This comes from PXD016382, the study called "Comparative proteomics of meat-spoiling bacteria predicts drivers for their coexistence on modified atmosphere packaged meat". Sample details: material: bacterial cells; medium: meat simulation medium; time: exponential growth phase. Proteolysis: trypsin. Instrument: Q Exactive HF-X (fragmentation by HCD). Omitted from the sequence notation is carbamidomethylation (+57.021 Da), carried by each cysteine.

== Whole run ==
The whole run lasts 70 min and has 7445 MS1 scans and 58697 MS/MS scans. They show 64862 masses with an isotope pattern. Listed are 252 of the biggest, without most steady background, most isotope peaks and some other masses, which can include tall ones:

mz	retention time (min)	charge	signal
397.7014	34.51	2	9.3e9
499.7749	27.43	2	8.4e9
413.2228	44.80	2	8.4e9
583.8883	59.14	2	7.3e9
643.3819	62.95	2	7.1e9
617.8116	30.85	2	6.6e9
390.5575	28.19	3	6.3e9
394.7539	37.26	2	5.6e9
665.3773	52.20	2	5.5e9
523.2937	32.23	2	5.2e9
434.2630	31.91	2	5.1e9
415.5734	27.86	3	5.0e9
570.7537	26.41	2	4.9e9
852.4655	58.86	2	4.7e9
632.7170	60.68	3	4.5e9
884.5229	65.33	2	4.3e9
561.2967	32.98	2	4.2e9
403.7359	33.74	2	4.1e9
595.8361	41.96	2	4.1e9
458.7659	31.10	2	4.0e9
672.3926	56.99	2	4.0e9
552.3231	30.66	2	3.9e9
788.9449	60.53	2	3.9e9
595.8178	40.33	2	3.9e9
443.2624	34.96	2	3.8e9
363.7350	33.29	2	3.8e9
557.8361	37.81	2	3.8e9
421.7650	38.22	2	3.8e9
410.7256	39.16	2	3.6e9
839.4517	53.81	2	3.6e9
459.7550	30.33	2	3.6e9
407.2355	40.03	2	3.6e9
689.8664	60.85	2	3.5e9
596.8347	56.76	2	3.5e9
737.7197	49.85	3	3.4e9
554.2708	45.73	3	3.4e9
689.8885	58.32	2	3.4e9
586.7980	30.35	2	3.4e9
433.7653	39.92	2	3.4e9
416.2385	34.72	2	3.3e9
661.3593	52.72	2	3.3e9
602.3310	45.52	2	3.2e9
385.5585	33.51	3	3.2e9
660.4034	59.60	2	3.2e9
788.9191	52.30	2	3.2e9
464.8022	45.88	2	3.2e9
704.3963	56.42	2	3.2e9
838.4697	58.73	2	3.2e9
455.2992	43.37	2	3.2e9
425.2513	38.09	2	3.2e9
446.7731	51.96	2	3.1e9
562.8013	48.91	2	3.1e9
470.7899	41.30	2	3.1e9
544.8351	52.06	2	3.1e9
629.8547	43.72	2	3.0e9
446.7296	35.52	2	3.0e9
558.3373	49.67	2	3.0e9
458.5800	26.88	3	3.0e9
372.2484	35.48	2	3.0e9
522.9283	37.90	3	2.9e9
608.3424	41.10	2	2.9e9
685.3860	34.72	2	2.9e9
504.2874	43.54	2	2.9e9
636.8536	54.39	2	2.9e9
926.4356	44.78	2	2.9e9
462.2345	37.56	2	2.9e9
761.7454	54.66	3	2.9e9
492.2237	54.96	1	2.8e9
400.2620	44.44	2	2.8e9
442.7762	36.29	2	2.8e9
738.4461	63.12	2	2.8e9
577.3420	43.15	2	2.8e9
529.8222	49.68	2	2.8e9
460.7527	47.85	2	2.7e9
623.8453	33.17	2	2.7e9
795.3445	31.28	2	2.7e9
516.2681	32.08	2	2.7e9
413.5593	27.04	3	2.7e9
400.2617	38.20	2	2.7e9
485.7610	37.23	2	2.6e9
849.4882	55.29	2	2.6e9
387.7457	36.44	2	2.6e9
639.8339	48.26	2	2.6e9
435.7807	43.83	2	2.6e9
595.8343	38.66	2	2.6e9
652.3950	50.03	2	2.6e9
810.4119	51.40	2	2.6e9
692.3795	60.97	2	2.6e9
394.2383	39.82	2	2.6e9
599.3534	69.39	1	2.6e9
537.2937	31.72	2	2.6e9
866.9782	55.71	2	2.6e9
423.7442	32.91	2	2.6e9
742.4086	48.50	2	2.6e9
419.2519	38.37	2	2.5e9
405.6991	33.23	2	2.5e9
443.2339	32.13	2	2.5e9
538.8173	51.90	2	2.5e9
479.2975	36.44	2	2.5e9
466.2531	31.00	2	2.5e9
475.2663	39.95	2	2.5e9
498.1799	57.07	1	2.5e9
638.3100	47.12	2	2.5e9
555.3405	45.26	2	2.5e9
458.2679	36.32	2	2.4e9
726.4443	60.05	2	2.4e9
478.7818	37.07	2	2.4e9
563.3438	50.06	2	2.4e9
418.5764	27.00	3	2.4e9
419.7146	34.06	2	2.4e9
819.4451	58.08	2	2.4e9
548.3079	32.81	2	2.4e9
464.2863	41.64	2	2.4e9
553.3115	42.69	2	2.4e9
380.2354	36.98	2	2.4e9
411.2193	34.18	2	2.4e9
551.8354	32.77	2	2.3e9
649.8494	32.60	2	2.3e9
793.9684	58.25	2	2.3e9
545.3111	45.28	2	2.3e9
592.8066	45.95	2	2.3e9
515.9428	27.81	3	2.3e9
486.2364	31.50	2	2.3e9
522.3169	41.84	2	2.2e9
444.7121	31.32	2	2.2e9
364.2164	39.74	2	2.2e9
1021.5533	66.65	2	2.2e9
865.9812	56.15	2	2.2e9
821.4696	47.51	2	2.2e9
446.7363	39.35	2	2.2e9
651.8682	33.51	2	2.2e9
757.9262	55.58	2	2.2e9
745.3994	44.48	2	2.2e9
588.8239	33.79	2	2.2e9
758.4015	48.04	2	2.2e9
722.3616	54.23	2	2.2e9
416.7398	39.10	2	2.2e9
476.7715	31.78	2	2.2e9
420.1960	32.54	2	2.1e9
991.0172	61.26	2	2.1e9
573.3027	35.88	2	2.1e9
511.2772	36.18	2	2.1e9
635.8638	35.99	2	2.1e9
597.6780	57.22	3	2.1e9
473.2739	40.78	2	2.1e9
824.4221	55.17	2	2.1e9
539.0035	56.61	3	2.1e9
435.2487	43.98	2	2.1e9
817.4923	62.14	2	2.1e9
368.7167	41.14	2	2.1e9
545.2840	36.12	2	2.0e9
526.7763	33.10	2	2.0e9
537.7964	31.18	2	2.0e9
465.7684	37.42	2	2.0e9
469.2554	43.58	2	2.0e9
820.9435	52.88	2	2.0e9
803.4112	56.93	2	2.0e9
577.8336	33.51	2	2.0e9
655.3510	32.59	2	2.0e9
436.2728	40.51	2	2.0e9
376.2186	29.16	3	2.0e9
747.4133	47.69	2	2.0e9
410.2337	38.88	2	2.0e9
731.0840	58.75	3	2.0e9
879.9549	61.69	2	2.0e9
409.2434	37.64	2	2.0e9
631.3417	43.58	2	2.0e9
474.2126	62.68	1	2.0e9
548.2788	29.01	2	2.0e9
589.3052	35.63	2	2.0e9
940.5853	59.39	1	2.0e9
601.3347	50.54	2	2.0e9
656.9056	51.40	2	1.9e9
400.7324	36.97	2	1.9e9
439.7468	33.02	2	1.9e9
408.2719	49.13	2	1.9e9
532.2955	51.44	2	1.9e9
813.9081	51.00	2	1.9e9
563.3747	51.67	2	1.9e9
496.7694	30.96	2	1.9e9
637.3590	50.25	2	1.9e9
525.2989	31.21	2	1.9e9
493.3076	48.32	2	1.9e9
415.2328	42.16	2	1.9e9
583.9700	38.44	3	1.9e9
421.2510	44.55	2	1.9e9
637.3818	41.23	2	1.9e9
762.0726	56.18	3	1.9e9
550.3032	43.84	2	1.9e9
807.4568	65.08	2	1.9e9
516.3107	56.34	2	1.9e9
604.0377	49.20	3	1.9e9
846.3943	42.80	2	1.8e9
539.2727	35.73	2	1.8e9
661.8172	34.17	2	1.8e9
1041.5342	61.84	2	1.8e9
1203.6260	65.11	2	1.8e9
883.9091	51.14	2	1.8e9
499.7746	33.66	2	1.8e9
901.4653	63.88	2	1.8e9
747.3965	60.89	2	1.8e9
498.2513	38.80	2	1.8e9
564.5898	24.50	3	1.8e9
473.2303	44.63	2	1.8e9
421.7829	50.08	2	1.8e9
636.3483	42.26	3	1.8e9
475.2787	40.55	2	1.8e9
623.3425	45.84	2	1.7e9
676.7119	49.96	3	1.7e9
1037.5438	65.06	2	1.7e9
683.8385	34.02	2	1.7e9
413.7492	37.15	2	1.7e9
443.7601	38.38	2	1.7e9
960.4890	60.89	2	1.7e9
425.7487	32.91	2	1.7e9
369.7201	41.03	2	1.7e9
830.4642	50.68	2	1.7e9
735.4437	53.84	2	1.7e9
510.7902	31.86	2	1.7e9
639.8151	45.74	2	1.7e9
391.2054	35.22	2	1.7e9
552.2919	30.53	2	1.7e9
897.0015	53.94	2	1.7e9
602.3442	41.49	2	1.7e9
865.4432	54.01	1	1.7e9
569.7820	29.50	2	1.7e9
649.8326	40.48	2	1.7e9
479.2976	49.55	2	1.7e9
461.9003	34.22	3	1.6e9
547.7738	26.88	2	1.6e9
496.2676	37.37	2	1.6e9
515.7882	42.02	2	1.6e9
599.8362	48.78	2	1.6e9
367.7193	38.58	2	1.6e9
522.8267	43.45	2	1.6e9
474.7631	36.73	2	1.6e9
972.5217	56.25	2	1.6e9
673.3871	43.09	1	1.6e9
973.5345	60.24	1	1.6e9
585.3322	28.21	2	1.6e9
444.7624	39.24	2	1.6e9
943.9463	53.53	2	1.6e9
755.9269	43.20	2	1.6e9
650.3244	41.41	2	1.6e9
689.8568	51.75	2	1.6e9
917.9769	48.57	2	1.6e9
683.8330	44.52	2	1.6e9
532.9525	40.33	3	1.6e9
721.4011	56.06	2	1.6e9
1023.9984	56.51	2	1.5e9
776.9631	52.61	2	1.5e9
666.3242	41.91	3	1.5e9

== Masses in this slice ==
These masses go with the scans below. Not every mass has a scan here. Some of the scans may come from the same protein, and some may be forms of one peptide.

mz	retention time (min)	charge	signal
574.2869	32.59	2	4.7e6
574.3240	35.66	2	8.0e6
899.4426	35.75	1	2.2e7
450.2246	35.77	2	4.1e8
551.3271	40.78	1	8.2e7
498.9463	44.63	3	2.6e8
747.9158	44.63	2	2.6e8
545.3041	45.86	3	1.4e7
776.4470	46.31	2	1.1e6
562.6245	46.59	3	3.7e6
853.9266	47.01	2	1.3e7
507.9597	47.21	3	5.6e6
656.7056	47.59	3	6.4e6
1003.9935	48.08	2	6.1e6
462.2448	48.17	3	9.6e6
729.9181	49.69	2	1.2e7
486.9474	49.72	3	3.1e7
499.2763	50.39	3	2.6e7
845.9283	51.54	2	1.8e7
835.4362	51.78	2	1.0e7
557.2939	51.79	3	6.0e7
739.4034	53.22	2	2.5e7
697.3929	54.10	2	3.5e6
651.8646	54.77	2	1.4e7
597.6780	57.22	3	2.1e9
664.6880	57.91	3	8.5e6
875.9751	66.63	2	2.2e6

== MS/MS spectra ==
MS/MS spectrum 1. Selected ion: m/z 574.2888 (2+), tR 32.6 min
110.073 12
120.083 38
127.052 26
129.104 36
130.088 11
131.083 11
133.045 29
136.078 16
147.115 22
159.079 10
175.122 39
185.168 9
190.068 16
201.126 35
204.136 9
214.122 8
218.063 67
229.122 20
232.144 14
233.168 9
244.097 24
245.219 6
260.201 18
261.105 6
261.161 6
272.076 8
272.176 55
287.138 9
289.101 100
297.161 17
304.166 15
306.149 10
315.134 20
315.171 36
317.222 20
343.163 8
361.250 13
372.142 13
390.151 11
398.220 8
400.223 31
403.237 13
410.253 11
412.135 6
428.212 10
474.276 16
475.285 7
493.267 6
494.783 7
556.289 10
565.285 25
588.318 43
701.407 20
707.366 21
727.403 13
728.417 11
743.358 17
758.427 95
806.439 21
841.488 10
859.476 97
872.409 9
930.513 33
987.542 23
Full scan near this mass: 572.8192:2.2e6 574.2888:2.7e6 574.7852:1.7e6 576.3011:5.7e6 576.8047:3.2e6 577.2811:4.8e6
Plausible peptides:
* CGATGLNAVER	very high, 99%
Fragment annotation:
175.122 → y1
304.166 → y2
403.237 → y3
474.276 → y4
588.318 → y5
701.407 → y6
758.427 → y7
859.476 → y8
930.513 → y9
987.542 → y10
218.063 → b2
289.101 → b3
390.151 → b4
287.138 → y2-NH3
372.142 → b4-H2O
133.045 → a1
190.068 → a2
261.105 → a3
565.285 → p-H2O^2
131.083 → internal TG-CO
159.079 → internal TG
201.126 → internal VE-CO
229.122 → internal VE

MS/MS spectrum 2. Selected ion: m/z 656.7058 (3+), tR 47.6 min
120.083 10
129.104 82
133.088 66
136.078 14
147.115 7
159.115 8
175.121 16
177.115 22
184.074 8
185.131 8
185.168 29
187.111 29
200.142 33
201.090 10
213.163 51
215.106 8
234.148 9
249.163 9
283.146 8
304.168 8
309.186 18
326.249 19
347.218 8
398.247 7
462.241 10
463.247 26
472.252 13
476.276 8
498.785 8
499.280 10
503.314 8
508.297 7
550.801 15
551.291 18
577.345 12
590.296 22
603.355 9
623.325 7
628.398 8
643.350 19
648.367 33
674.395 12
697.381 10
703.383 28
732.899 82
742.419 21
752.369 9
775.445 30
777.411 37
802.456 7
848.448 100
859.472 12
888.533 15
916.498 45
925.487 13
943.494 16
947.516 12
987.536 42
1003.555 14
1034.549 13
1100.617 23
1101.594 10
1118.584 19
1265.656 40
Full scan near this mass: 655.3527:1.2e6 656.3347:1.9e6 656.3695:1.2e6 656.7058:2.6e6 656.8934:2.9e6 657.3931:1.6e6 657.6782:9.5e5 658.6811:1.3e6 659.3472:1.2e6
Plausible peptides: unidentified

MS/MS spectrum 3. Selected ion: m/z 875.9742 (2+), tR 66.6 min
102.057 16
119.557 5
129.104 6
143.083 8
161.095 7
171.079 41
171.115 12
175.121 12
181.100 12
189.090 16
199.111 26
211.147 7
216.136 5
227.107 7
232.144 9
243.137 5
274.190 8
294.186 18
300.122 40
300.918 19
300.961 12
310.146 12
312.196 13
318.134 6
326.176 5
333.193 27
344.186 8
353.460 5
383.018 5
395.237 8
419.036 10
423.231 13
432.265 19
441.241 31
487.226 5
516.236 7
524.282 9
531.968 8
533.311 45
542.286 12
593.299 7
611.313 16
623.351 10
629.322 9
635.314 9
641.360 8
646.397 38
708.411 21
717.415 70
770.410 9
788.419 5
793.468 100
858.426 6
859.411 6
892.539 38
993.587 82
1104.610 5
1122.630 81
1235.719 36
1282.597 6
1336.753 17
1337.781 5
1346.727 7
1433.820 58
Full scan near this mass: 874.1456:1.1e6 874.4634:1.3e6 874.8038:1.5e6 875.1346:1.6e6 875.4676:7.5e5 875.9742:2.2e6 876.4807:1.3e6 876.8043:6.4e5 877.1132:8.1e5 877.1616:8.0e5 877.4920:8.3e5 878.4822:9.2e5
Plausible peptides:
* STEPTLETVFLTVTGR	very high, 99%
Fragment annotation:
175.121 → y1
232.144 → y2
333.193 → y3
432.265 → y4
533.311 → y5
646.397 → y6
793.468 → y7
892.539 → y8
993.587 → y9
1122.630 → y10
1235.719 → y11
1433.820 → y13
717.415 → y13^2
189.090 → b2
318.134 → b3
516.236 → b5
629.322 → b6
859.411 → b8
708.411 → y13-H2O^2
171.079 → b2-H2O
300.122 → b3-H2O
611.313 → b6-H2O
161.095 → a2
171.115 → internal PT-CO
181.100 → internal PT-H2O
199.111 → internal PT
227.107 → internal EP
243.137 → internal LE
294.186 → internal PTL-H2O
312.196 → internal PTL
326.176 → internal TLE-H2O
344.186 → internal TLE
441.241 → internal EPTL
542.286 → internal PTLET
641.360 → internal PTLETV
102.057 → Imm-E

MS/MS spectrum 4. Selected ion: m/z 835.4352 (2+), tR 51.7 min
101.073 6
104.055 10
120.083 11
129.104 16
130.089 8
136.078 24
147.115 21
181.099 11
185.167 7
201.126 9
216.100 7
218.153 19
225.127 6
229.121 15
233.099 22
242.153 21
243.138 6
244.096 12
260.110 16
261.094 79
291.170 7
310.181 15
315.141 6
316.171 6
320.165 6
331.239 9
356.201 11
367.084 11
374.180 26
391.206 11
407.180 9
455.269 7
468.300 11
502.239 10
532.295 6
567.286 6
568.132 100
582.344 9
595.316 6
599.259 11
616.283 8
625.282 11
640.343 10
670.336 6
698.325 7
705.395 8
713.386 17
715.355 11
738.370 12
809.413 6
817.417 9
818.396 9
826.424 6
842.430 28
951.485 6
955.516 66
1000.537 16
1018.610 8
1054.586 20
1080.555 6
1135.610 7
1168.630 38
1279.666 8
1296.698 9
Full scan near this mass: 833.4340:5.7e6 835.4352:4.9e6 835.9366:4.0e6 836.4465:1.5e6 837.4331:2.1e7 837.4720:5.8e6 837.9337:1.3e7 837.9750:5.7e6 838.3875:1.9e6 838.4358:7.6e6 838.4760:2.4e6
Plausible peptides:
* MELQNVLEMNHIAK	very high, 99%
Fragment annotation:
147.115 → y1
218.153 → y2
331.239 → y3
468.300 → y4
582.344 → y5
713.386 → y6
842.430 → y7
955.516 → y8
1054.586 → y9
1168.630 → y10
1296.698 → y11
705.395 → y12^2
261.094 → b2
374.180 → b3
502.239 → b4
616.283 → b5
715.355 → b6
129.104 → y1-H2O
130.089 → y1-NH3
201.126 → y2-NH3
1279.666 → y11-NH3
599.259 → b5-NH3
698.325 → b6-NH3
233.099 → a2
826.424 → p-H2O^2
225.127 → internal EL-H2O
242.153 → internal LQ
243.138 → internal EL
455.269 → internal LQNV
101.073 → Imm-Q
104.055 → Imm-M

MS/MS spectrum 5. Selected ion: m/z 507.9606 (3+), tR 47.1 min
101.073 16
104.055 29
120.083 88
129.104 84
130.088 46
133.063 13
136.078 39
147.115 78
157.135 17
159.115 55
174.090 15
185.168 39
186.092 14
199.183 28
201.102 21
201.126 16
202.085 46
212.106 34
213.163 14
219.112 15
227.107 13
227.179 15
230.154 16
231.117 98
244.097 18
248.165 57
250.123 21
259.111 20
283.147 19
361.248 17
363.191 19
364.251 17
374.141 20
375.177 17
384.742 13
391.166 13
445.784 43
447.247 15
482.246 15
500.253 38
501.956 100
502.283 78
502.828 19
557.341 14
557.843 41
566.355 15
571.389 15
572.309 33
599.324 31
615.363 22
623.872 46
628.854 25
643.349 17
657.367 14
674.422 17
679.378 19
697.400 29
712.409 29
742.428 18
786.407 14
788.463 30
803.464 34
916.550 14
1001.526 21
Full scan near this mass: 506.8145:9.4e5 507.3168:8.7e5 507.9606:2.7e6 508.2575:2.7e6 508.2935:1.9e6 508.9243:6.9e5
Plausible peptides:
* QFDQLYRPILTK	very high, 99%
Fragment annotation:
147.115 → y1
248.165 → y2
361.248 → y3
571.389 → y5
364.251 → y6^2
445.784 → y7^2
566.355 → y9^2
623.872 → y10^2
697.400 → y11^2
391.166 → b3
129.104 → y1-H2O
130.088 → y1-NH3
230.154 → y2-H2O
557.341 → y9-H2O^2
557.843 → y9-NH3^2
615.363 → y10-NH3^2
259.111 → b2-NH3
374.141 → b3-NH3
572.309 → b9-H2O^2
628.854 → b10-H2O^2
679.378 → b11-H2O^2
101.073 → a1
501.956 → p-H2O^3
502.283 → p-NH3^3
199.183 → internal IL-CO
227.179 → internal IL
244.097 → internal DQ
120.083 → Imm-F
136.078 → Imm-Y

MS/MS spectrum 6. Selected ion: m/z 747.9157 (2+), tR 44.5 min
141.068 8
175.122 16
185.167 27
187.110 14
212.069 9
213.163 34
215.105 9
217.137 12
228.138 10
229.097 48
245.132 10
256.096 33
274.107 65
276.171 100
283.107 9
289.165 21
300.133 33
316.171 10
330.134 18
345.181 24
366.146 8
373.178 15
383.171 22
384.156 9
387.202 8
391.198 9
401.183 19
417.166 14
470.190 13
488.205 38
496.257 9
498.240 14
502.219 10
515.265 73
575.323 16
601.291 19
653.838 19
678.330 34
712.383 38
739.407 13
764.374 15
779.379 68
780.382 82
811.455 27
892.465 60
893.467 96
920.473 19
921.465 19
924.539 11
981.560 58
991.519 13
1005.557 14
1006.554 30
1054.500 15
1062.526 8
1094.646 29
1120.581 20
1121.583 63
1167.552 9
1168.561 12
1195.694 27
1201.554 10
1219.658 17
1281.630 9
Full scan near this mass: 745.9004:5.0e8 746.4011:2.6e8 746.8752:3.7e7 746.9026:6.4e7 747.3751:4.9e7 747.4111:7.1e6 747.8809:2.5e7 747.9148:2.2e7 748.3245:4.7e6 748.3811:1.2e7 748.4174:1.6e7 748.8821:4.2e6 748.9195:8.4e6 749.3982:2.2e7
Plausible peptides:
* NNATLGLVHAIDTR	very high, 99%
Fragment annotation:
175.122 → y1
276.171 → y2
391.198 → y3
575.323 → y5
712.383 → y6
811.455 → y7
924.539 → y8
981.560 → y9
1094.646 → y10
1195.694 → y11
229.097 → b2
300.133 → b3
401.183 → b4
1219.658 → b12
212.069 → b2-NH3
283.107 → b3-NH3
383.171 → b4-H2O
384.156 → b4-NH3
496.257 → b5-H2O
739.407 → p-NH3^2

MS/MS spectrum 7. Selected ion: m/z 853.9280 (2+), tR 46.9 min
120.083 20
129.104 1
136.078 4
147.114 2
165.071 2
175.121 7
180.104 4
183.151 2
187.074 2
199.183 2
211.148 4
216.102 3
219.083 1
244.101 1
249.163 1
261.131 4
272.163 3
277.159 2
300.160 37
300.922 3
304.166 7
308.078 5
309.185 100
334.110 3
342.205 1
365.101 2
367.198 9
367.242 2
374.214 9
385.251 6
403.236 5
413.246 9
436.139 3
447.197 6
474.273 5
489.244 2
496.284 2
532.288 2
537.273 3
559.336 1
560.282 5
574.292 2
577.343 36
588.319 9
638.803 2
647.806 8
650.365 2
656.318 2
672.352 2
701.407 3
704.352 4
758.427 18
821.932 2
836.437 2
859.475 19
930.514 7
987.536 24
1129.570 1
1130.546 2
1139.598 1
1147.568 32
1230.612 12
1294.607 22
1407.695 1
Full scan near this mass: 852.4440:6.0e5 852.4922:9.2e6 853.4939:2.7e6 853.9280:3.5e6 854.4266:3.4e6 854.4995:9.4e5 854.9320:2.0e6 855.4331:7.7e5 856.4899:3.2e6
Compared with scan 1, the neutral mass is about 559.28 Da heavier. Shared peaks include that scan's y3, y4, y5, y6, y7, y8, y9 and y10.
Plausible peptides:
* ADLIM(ox)CGATGLNAVER	very high, 99%
Fragment annotation:
175.121 → y1
304.166 → y2
403.236 → y3
474.273 → y4
588.319 → y5
701.407 → y6
758.427 → y7
859.475 → y8
930.514 → y9
987.536 → y10
1147.568 → y11
574.292 → y11^2
1294.607 → y12
647.806 → y12^2
1407.695 → y13
704.352 → y13^2
187.074 → b2
300.160 → b3
413.246 → b4
560.282 → b5
1130.546 → y11-NH3
1230.612 → y12-CH4SO
638.803 → y12-H2O^2
672.352 → y13-CH4SO^2
496.284 → b5-CH4SO
656.318 → b6-CH4SO
272.163 → a3
385.251 → a4
532.288 → a5
821.932 → p-CH4SO^2
261.131 → internal IM(ox)
308.078 → internal M(ox)C
342.205 → internal DLI
365.101 → internal M(ox)CG
374.214 → internal LIM(ox)
436.139 → internal M(ox)CGA
489.244 → internal DLIM(ox)

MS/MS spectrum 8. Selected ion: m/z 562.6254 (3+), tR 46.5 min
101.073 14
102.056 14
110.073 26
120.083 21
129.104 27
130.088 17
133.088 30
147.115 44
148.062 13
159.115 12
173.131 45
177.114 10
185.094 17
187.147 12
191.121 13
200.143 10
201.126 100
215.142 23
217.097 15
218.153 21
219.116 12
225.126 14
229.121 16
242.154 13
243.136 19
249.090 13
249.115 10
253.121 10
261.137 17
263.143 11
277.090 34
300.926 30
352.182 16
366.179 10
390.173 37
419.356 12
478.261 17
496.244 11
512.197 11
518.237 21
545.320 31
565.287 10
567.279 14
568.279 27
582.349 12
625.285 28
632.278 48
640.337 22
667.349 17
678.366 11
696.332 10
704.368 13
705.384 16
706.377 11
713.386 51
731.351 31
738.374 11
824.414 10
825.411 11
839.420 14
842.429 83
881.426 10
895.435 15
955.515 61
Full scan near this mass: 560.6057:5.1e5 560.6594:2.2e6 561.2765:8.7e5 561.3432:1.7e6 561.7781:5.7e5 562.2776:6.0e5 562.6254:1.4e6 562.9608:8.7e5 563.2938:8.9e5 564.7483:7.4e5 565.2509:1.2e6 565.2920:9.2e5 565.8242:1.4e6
Compared with scan 4, the neutral mass is about 16.00 Da heavier. Shared peaks include scan 4's y1, y2, y5, y6, y7 and y8. Moved by the same mass: scan 4's b2 to 277.090, b3 to 390.173, b4 to 518.237, b5 to 632.278, b6 to 731.351.
Plausible peptides:
* M(ox)ELQNVLEMNHIAK	very high, 99%
Fragment annotation:
147.115 → y1
218.153 → y2
582.349 → y5
713.386 → y6
842.429 → y7
955.515 → y8
478.261 → y8^2
277.090 → b2
390.173 → b3
518.237 → b4
632.278 → b5
731.351 → b6
129.104 → y1-H2O
130.088 → y1-NH3
200.143 → y2-H2O
201.126 → y2-NH3
824.414 → y7-H2O
825.411 → y7-NH3
640.337 → y11-NH3^2
568.279 → b5-CH4SO
667.349 → b6-CH4SO
249.090 → a2
215.142 → internal EL-CO
225.126 → internal EL-H2O
242.154 → internal LQ
243.136 → internal EL
512.197 → internal EMNH
101.073 → Imm-Q
102.056 → Imm-E
110.073 → Imm-H

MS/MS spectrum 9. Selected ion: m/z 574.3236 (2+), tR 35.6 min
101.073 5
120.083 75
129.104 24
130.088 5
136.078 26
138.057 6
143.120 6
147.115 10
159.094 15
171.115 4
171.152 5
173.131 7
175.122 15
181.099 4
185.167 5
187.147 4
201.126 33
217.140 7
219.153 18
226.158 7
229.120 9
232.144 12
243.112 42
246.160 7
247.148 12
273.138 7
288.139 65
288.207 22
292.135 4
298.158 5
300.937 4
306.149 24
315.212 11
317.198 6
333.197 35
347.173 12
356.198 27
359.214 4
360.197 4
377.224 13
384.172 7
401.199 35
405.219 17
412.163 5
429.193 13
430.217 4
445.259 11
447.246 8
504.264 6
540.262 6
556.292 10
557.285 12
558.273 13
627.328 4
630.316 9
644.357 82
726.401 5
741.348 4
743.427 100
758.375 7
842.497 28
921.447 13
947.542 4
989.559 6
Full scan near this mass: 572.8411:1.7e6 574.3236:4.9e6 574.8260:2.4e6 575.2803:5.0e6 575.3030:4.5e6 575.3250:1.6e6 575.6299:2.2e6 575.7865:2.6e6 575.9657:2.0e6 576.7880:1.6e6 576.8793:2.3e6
Plausible peptides:
* GTFVVAQQAAR	very high, 99%
Fragment annotation:
175.122 → y1
246.160 → y2
317.198 → y3
445.259 → y4
644.357 → y6
743.427 → y7
842.497 → y8
989.559 → y9
306.149 → b3
405.219 → b4
556.292 → y5-NH3
627.328 → y6-NH3
726.401 → y7-NH3
288.139 → b3-H2O
377.224 → a4
143.120 → internal VA-CO
171.115 → internal VA
219.153 → internal FV-CO
247.148 → internal FV
101.073 → Imm-Q
120.083 → Imm-F

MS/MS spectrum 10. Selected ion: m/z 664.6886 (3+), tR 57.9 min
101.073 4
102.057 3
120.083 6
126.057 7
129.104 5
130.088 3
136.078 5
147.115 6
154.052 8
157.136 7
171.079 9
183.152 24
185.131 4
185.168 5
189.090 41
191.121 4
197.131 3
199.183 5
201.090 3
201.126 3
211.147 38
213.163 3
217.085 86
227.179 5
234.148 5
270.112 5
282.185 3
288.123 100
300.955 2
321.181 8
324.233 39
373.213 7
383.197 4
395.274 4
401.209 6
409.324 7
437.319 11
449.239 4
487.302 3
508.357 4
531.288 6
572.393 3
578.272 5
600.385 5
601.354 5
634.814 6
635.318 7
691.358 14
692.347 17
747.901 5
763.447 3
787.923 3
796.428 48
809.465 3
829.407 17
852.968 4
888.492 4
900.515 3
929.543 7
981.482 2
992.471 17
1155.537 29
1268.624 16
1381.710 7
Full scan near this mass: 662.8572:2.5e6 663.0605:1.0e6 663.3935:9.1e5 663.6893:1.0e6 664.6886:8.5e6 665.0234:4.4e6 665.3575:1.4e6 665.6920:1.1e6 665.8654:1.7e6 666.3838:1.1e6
Plausible peptides:
* SEALPLLIYYHGWQSSK	very high, 99%
Fragment annotation:
147.115 → y1
234.148 → y2
321.181 → y3
449.239 → y4
635.318 → y5
692.347 → y6
829.407 → y7
992.471 → y8
1155.537 → y9
578.272 → y9^2
1268.624 → y10
634.814 → y10^2
1381.710 → y11
691.358 → y11^2
747.901 → y12^2
796.428 → y13^2
852.968 → y14^2
888.492 → y15^2
217.085 → b2
288.123 → b3
401.209 → b4
129.104 → y1-H2O
130.088 → y1-NH3
270.112 → b3-H2O
383.197 → b4-H2O
189.090 → a2
373.213 → a4
157.136 → internal AL-CO
183.152 → internal LP-CO
185.131 → internal AL
199.183 → internal LL-CO
201.090 → internal EA
211.147 → internal LP
227.179 → internal LL
282.185 → internal ALP
324.233 → internal LPL
395.274 → internal ALPL
437.319 → internal LPLL
600.385 → internal PLLIY
763.447 → internal PLLIYY
101.073 → Imm-Q
102.057 → Imm-E
136.078 → Imm-Y

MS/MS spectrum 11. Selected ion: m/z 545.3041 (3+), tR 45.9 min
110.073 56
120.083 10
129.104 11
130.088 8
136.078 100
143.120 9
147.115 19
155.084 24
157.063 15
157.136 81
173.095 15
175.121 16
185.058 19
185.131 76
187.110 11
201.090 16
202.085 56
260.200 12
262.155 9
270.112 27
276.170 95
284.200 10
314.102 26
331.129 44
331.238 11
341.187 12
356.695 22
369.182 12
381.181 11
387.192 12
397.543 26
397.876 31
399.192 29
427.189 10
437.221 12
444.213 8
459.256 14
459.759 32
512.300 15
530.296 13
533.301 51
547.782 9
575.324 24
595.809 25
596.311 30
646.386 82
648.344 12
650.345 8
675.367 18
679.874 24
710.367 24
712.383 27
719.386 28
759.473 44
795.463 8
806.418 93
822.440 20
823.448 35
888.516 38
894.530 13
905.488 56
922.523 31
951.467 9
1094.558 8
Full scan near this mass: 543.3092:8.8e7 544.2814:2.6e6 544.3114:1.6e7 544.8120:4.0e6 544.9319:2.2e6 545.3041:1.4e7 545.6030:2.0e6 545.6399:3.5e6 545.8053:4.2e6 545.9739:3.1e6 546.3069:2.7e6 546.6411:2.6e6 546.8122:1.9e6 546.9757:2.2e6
Plausible peptides:
* RN(-nh3)NATLGLVHAIDTR	very low, 35%
* RNN(-nh3)ATLGLVHAIDTR	very low, 35%
* none of these	very low, 30%
Fragment annotation (first sequence):
175.121 → y1
276.170 → y2
575.324 → y5
712.383 → y6
356.695 → y6^2
710.367 → b7
823.448 → b8
922.523 → b9
530.296 → b10^2
679.874 → b13^2
905.488 → b9-NH3
795.463 → a8
894.530 → a9
284.200 → internal LGL
437.221 → internal HAID
110.073 → Imm-H

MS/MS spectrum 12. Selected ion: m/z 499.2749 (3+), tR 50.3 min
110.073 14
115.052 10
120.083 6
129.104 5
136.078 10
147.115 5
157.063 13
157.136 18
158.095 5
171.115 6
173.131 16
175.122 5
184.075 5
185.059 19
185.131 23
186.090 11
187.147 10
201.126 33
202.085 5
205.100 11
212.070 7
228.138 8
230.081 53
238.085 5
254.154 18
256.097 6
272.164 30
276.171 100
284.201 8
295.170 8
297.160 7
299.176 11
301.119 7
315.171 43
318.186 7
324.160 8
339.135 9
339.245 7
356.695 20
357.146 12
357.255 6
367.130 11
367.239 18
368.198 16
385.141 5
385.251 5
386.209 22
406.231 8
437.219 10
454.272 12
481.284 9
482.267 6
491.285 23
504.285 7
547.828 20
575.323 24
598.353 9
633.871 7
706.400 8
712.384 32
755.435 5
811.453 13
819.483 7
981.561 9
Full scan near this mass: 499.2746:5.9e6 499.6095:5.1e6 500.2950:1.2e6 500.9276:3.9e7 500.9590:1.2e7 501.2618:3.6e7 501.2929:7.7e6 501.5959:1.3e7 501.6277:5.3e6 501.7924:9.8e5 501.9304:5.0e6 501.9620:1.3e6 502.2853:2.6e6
Relative to scan 6, this peptide measures about 0.99 Da heavier. Shared peaks include that scan's y1, y2, y5, y6, y7 and y9. Shifted by that mass: that scan's b2 to 230.081, b3 to 301.119.
Plausible peptides:
* NN(deam)ATLGLVHAIDTR	moderate, 70%
* N(deam)NATLGLVHAIDTR	very low, 25%
Fragment annotation (first sequence):
175.122 → y1
276.171 → y2
504.285 → y4
575.323 → y5
712.384 → y6
356.695 → y6^2
811.453 → y7
406.231 → y7^2
981.561 → y9
491.285 → y9^2
547.828 → y10^2
598.353 → y11^2
633.871 → y12^2
230.081 → b2
301.119 → b3
158.095 → y1-NH3
212.070 → b2-H2O
385.141 → b4-NH3
202.085 → a2
157.136 → internal AI-CO
171.115 → internal LG
185.131 → internal AI
254.154 → internal TLG-H2O
272.164 → internal TLG
284.201 → internal LGL
385.251 → internal TLGL
437.219 → internal HAID
110.073 → Imm-H

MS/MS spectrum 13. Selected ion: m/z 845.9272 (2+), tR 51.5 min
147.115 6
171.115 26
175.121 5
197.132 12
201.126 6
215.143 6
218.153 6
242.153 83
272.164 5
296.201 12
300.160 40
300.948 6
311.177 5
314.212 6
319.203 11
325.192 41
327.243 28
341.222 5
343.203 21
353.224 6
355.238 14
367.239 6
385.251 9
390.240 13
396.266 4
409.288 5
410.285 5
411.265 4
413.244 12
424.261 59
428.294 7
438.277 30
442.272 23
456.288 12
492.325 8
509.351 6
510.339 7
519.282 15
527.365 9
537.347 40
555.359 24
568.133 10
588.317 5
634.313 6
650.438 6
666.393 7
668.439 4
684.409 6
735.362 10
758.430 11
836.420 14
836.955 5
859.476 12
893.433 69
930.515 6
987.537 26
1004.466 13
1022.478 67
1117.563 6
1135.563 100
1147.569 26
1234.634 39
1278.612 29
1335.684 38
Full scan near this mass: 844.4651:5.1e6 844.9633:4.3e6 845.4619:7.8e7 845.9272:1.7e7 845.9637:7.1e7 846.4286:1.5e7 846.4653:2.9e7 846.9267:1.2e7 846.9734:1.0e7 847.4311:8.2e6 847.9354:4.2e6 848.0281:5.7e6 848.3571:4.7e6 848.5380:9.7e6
Against scan 7, the neutral mass is about 16.00 Da lighter. The peaks in common include that scan's b4, y1, y5, y7, y8, y9, y10 and y11. Shifted by that mass: that scan's y12 to 1278.612.
Plausible peptides:
* ADLIMCGATGLNAVER	very high, 99%
Fragment annotation:
175.121 → y1
588.317 → y5
758.430 → y7
859.476 → y8
930.515 → y9
987.537 → y10
1147.569 → y11
1278.612 → y12
300.160 → b3
413.244 → b4
272.164 → a3
385.251 → a4

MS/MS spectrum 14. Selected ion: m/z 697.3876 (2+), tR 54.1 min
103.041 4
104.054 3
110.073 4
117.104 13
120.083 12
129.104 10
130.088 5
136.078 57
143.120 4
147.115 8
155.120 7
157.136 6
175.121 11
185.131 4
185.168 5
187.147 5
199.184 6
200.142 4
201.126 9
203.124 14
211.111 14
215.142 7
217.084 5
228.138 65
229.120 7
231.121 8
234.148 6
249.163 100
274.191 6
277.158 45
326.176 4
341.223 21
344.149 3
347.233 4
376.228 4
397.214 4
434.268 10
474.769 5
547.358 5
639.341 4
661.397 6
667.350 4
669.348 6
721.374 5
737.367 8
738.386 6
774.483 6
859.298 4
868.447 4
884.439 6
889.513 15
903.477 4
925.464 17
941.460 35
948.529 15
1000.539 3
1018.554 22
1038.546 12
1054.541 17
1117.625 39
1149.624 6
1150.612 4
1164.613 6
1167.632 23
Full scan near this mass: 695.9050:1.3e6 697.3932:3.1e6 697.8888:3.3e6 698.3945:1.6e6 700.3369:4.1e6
Plausible peptides:
* YIVEDLNLSLSK	high, 90%
Fragment annotation:
147.115 → y1
234.148 → y2
347.233 → y3
434.268 → y4
547.358 → y5
661.397 → y6
774.483 → y7
889.513 → y8
1018.554 → y9
1117.625 → y10
277.158 → b2
376.228 → b3
129.104 → y1-H2O
130.088 → y1-NH3
1000.539 → y9-H2O
249.163 → a2
200.142 → internal LN-CO
201.126 → internal LS
211.111 → internal VE-H2O
228.138 → internal LN
229.120 → internal VE
341.223 → internal LNL
344.149 → internal VED
136.078 → Imm-Y

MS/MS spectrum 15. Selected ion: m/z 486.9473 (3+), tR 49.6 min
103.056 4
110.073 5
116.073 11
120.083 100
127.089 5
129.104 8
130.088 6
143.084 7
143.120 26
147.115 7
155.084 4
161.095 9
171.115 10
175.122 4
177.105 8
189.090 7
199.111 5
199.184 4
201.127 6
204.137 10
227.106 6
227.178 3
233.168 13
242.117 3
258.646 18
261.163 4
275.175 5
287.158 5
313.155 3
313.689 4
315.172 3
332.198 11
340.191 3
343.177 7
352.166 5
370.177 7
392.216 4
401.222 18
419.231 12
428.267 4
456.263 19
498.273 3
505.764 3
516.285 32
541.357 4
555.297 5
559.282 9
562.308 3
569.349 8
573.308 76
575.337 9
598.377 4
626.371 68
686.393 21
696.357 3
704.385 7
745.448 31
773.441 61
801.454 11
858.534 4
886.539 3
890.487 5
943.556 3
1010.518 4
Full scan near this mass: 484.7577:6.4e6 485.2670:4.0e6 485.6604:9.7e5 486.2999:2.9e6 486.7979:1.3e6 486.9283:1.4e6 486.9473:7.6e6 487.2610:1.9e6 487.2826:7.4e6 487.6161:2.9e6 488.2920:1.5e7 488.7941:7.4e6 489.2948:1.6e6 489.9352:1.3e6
Plausible peptides:
* RGEILGFLGPSGAGK	very high, 99%
Fragment annotation:
147.115 → y1
204.137 → y2
275.175 → y3
332.198 → y4
419.231 → y5
516.285 → y6
258.646 → y6^2
573.308 → y7
287.158 → y7^2
686.393 → y8
890.487 → y10
343.177 → b3
456.263 → b4
569.349 → b5
626.371 → b6
313.689 → b6^2
773.441 → b7
943.556 → b9
129.104 → y1-H2O
130.088 → y1-NH3
315.172 → y4-NH3
401.222 → y5-H2O
498.273 → y6-H2O
555.297 → y7-H2O
428.267 → a4
541.357 → a5
598.377 → a6
745.448 → a7
127.089 → internal GP-CO
143.120 → internal LG-CO
155.084 → internal GP
171.115 → internal LG
199.184 → internal IL-CO
227.178 → internal IL
233.168 → internal FL-CO
242.117 → internal GPS
261.163 → internal FL
313.155 → internal PSGA
370.177 → internal PSGAG
120.083 → Imm-F

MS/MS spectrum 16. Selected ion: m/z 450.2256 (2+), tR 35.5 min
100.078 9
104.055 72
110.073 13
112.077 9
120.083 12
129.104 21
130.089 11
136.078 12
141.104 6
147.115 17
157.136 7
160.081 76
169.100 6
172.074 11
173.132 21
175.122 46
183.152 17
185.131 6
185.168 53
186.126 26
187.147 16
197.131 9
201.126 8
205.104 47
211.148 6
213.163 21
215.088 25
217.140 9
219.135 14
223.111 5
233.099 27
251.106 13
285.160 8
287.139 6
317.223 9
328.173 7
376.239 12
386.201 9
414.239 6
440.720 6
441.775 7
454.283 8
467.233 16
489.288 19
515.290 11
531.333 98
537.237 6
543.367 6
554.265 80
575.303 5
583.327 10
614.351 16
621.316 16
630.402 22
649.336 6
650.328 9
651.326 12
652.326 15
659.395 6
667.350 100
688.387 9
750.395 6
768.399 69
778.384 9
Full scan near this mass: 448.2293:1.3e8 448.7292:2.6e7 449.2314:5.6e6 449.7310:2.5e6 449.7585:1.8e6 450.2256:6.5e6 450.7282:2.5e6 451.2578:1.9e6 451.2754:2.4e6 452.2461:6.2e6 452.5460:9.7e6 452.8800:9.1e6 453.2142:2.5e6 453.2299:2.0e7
Plausible peptides:
* MTLSYER	very high, 99%
Fragment annotation:
175.122 → y1
467.233 → y3
554.265 → y4
667.350 → y5
768.399 → y6
233.099 → b2
287.139 → y2-NH3
537.237 → y4-NH3
649.336 → y5-H2O
650.328 → y5-NH3
750.395 → y6-H2O
215.088 → b2-H2O
328.173 → b3-H2O
205.104 → a2
173.132 → internal LS-CO
201.126 → internal LS
223.111 → internal SY-CO
251.106 → internal SY
104.055 → Imm-M
136.078 → Imm-Y

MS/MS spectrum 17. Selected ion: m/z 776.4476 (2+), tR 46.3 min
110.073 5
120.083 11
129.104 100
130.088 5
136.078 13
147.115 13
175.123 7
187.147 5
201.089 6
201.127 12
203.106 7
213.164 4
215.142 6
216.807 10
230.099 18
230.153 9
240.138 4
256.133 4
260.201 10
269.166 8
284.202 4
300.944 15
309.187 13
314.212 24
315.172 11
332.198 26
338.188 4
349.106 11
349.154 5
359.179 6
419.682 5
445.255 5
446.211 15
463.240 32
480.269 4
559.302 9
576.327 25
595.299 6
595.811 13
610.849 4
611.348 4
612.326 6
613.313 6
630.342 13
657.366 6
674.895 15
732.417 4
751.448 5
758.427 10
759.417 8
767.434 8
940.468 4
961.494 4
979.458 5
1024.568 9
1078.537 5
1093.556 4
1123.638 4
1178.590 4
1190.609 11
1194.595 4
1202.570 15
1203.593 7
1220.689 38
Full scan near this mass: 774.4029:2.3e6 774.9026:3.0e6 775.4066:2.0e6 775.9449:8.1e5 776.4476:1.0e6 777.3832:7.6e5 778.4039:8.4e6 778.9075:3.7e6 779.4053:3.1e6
Plausible peptides:
* TTKPVCITYNLLK at M+1	very high, 99%
Fragment annotation:
147.115 → y1
260.201 → y2
751.448 → y6
1024.568 → y8
1123.638 → y9
1220.689 → y10
610.849 → y10^2
674.895 → y11^2
203.106 → b2
129.104 → y1-H2O
130.088 → y1-NH3
767.434 → p-NH3^2
136.078 → Imm-Y
611.348 → y10^2 isotope

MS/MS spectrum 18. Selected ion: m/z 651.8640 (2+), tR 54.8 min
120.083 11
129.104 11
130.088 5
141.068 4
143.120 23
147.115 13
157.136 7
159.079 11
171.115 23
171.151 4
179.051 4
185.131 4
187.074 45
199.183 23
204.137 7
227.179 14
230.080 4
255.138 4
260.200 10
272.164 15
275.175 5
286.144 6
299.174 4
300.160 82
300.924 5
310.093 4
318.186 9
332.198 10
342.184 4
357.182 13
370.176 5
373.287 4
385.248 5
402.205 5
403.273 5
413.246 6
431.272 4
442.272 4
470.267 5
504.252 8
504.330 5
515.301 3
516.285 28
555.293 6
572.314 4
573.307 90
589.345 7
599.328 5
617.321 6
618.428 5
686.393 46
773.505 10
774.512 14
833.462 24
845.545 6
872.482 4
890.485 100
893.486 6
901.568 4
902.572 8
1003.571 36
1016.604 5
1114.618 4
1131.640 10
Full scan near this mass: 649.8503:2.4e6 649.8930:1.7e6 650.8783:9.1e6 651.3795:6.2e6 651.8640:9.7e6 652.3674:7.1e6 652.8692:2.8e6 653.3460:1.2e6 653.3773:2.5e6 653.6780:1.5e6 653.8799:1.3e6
Relative to scan 15, this peptide measures about 156.11 Da lighter. Shared peaks include scan 15's y1, y2, y3, y4, y6, y7, y8 and y10. Shifted by that mass: that scan's b3 to 187.074 (b2 here), b4 to 300.160 (b3 here), b5 to 413.246 (b4 here), b6 to 470.267 (b5 here).
Plausible peptides:
* GEILGFLGPSGAGK	very high, 99%
Fragment annotation:
147.115 → y1
204.137 → y2
275.175 → y3
332.198 → y4
516.285 → y6
573.307 → y7
686.393 → y8
833.462 → y9
890.485 → y10
1003.571 → y11
187.074 → b2
300.160 → b3
413.246 → b4
470.267 → b5
129.104 → y1-H2O
130.088 → y1-NH3
402.205 → y5-NH3
555.293 → y7-H2O
872.482 → y10-H2O
599.328 → b6-H2O
159.079 → a2
272.164 → a3
385.248 → a4
442.272 → a5
199.183 → internal IL-CO
227.179 → internal IL
318.186 → internal LGF
370.176 → internal PSGAG
431.272 → internal ILGF
120.083 → Imm-F
Probable second peptide in the scan: VADNGAGVLMIIK/2 at m/z 650.88, with b2 171.115, y2 260.200, b3 286.144, y3 373.287, y4 504.330, y7 773.505, y9 901.568

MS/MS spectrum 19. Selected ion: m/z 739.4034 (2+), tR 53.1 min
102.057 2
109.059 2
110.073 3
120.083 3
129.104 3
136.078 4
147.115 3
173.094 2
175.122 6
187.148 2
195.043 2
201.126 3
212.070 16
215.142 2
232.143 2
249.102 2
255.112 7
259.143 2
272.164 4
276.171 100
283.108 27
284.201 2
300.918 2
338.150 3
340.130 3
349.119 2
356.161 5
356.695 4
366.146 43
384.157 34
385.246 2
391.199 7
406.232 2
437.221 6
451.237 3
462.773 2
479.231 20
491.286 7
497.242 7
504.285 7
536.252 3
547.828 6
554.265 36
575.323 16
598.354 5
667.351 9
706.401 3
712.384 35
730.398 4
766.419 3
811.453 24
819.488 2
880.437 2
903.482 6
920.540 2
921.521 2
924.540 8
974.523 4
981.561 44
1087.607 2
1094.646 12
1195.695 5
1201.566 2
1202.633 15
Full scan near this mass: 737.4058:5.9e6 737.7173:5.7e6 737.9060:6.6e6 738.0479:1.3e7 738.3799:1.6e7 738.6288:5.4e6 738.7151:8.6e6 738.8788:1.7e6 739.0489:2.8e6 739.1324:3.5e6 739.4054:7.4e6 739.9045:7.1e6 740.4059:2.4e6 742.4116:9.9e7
Plausible peptides:
* N(-nh3)NATLGLVHAIDTR	low, 40%
* NN(-nh3)ATLGLVHAIDTR	very low, 35%
* none of these	very low, 25%
Fragment annotation (first sequence):
175.122 → y1
276.171 → y2
391.199 → y3
504.285 → y4
575.323 → y5
712.384 → y6
811.453 → y7
406.232 → y7^2
924.540 → y8
462.773 → y8^2
981.561 → y9
491.286 → y9^2
1094.646 → y10
547.828 → y10^2
1195.695 → y11
598.354 → y11^2
212.070 → b2
283.108 → b3
384.157 → b4
497.242 → b5
554.265 → b6
667.351 → b7
766.419 → b8
903.482 → b9
974.523 → b10
1087.607 → b11
1202.633 → b12
259.143 → y2-NH3
195.043 → b2-NH3
366.146 → b4-H2O
479.231 → b5-H2O
536.252 → b6-H2O
255.112 → a3
356.161 → a4
730.398 → p-H2O^2
173.094 → internal AT
187.148 → internal TL-CO
215.142 → internal TL
272.164 → internal TLG
284.201 → internal LGL
437.221 → internal HAID
110.073 → Imm-H

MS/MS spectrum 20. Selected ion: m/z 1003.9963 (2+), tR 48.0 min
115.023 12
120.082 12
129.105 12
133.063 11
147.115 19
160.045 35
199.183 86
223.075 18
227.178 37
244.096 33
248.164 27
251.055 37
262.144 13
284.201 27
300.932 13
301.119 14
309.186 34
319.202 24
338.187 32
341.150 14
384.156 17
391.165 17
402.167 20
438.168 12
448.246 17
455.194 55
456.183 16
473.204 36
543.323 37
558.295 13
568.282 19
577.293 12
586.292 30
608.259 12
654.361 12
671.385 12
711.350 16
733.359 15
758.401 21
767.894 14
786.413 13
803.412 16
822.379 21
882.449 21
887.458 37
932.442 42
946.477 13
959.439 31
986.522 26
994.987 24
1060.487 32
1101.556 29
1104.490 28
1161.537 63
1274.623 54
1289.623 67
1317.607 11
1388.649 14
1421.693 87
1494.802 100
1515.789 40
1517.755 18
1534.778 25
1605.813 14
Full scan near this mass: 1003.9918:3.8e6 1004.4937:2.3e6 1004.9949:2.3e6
Plausible peptides:
* DQGTAIFLTTHNMEEATK	very high, 99%
Fragment annotation:
147.115 → y1
248.164 → y2
319.202 → y3
448.246 → y4
577.293 → y5
822.379 → y7
959.439 → y8
1060.487 → y9
1161.537 → y10
1274.623 → y11
1421.693 → y12
711.350 → y12^2
1534.778 → y13
767.894 → y13^2
1605.813 → y14
803.412 → y14^2
882.449 → y16^2
946.477 → y17^2
244.096 → b2
301.119 → b3
402.167 → b4
473.204 → b5
586.292 → b6
733.359 → b7
129.105 → y1-H2O
1517.755 → y13-NH3
384.156 → b4-H2O
455.194 → b5-H2O
456.183 → b5-NH3
568.282 → b6-H2O
558.295 → a6
994.987 → p-H2O^2
120.082 → Imm-F

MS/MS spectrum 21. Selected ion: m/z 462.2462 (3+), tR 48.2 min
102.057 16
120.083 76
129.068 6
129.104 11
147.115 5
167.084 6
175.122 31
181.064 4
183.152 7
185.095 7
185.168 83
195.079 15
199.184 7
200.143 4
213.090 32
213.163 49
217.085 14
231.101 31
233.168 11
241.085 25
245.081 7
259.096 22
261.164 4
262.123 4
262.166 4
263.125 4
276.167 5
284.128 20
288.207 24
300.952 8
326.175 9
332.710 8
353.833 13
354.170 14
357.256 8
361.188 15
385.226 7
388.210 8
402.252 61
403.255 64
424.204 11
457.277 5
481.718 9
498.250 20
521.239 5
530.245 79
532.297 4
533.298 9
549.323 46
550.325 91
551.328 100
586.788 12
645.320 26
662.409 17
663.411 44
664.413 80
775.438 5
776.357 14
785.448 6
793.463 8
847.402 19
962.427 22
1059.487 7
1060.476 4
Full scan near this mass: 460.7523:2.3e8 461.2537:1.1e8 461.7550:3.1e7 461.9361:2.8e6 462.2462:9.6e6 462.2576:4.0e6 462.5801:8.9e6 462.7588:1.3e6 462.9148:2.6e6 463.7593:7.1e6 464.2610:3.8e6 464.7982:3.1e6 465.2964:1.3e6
Plausible peptides:
* VILPDAMFHGER	very high, 99%
Fragment annotation:
175.122 → y1
361.188 → y3
498.250 → y4
645.320 → y5
776.357 → y6
847.402 → y7
424.204 → y7^2
962.427 → y8
481.718 → y8^2
1059.487 → y9
530.245 → y9^2
353.833 → y9^3
586.788 → y10^2
213.163 → b2
521.239 → y9-H2O^2
185.168 → a2
284.128 → internal PDA
326.175 → internal LPD
102.057 → Imm-E
120.083 → Imm-F
354.170 → y9^3 isotope

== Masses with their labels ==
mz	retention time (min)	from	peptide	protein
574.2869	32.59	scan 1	CGATGLNAVER	Universal stress protein (A0A1D2JZV5)
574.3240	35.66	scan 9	GTFVVAQQAAR	3-ketoacyl-ACP reductase (A0A1D2LYM8)
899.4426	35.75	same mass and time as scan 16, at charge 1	MTLSYER	Universal stress protein (A0A1D2JZV5)
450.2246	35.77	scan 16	MTLSYER	Universal stress protein (A0A1D2JZV5)
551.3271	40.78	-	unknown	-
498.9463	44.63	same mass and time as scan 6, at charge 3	NNATLGLVHAIDTR	Universal stress protein (A0A1D2JZV5)
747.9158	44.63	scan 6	NNATLGLVHAIDTR	Universal stress protein (A0A1D2JZV5)
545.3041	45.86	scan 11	RN(-nh3)NATLGLVHAIDTR (only a guess)	Universal stress protein (A0A1D2JZV5), if the peptide is right
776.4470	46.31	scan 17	TTKPVCITYNLLK at M+1	fecE
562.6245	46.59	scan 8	M(ox)ELQNVLEMNHIAK	ABC transporter ATP-binding protein (A0A1D2LPR8)
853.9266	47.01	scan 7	ADLIM(ox)CGATGLNAVER	Universal stress protein (A0A1D2JZV5)
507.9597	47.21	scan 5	QFDQLYRPILTK	MarR family transcriptional regulator (A0A1D2KYV2)
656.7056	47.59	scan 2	unknown	-
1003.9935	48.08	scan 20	DQGTAIFLTTHNMEEATK	ABC transporter ATP-binding protein (A0A1D2LPR8)
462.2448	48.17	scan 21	VILPDAMFHGER	S9 family serine peptidase (A0A1D2L570)
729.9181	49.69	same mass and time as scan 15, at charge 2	RGEILGFLGPSGAGK	ABC transporter ATP-binding protein (A0A1D2LPR8)
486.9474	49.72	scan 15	RGEILGFLGPSGAGK	ABC transporter ATP-binding protein (A0A1D2LPR8)
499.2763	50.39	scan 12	NN(deam)ATLGLVHAIDTR (site uncertain)	Universal stress protein (A0A1D2JZV5)
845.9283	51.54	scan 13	ADLIMCGATGLNAVER	Universal stress protein (A0A1D2JZV5)
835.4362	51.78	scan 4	MELQNVLEMNHIAK	ABC transporter ATP-binding protein (A0A1D2LPR8)
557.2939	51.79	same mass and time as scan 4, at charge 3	MELQNVLEMNHIAK	ABC transporter ATP-binding protein (A0A1D2LPR8)
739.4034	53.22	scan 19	N(-nh3)NATLGLVHAIDTR (only a guess)	Universal stress protein (A0A1D2JZV5), if the peptide is right
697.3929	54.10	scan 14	YIVEDLNLSLSK	fecE
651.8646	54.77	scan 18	GEILGFLGPSGAGK	ABC transporter ATP-binding protein (A0A1D2LPR8)
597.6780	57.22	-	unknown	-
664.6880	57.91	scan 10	SEALPLLIYYHGWQSSK	S9 family serine peptidase (A0A1D2L570)
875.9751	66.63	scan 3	STEPTLETVFLTVTGR	ABC transporter ATP-binding protein (A0A1D2LPR8)

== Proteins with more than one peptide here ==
- Scans 1, 6, 7, 12, 13 and 16: 4 peptides of Universal stress protein (BTBSAS_10282, A0A1D2JZV5). These scans cover residues 1-7, 32-45 and 107-122 of its 153 residues. Scans 11 and 19 may belong here too.
- Scans 3, 4, 8, 15, 18 and 20: 5 peptides of ABC transporter ATP-binding protein (BTBSAS_90116, A0A1D2LPR8). These scans cover residues 1-14, 31-45, 181-198 and 266-281 of its 284 residues.
- Scans 10 and 21: 2 peptides of S9 family serine peptidase (CNY62_04980, A0A1D2L570). These scans cover residues 25-41 and 58-69 of its 254 residues.
- Scans 14 and 17: 2 peptides of ABC transporter ATP-binding protein (fecE, A0A1D2K9J8). These scans cover residues 17-28 and 249-261 of its 261 residues.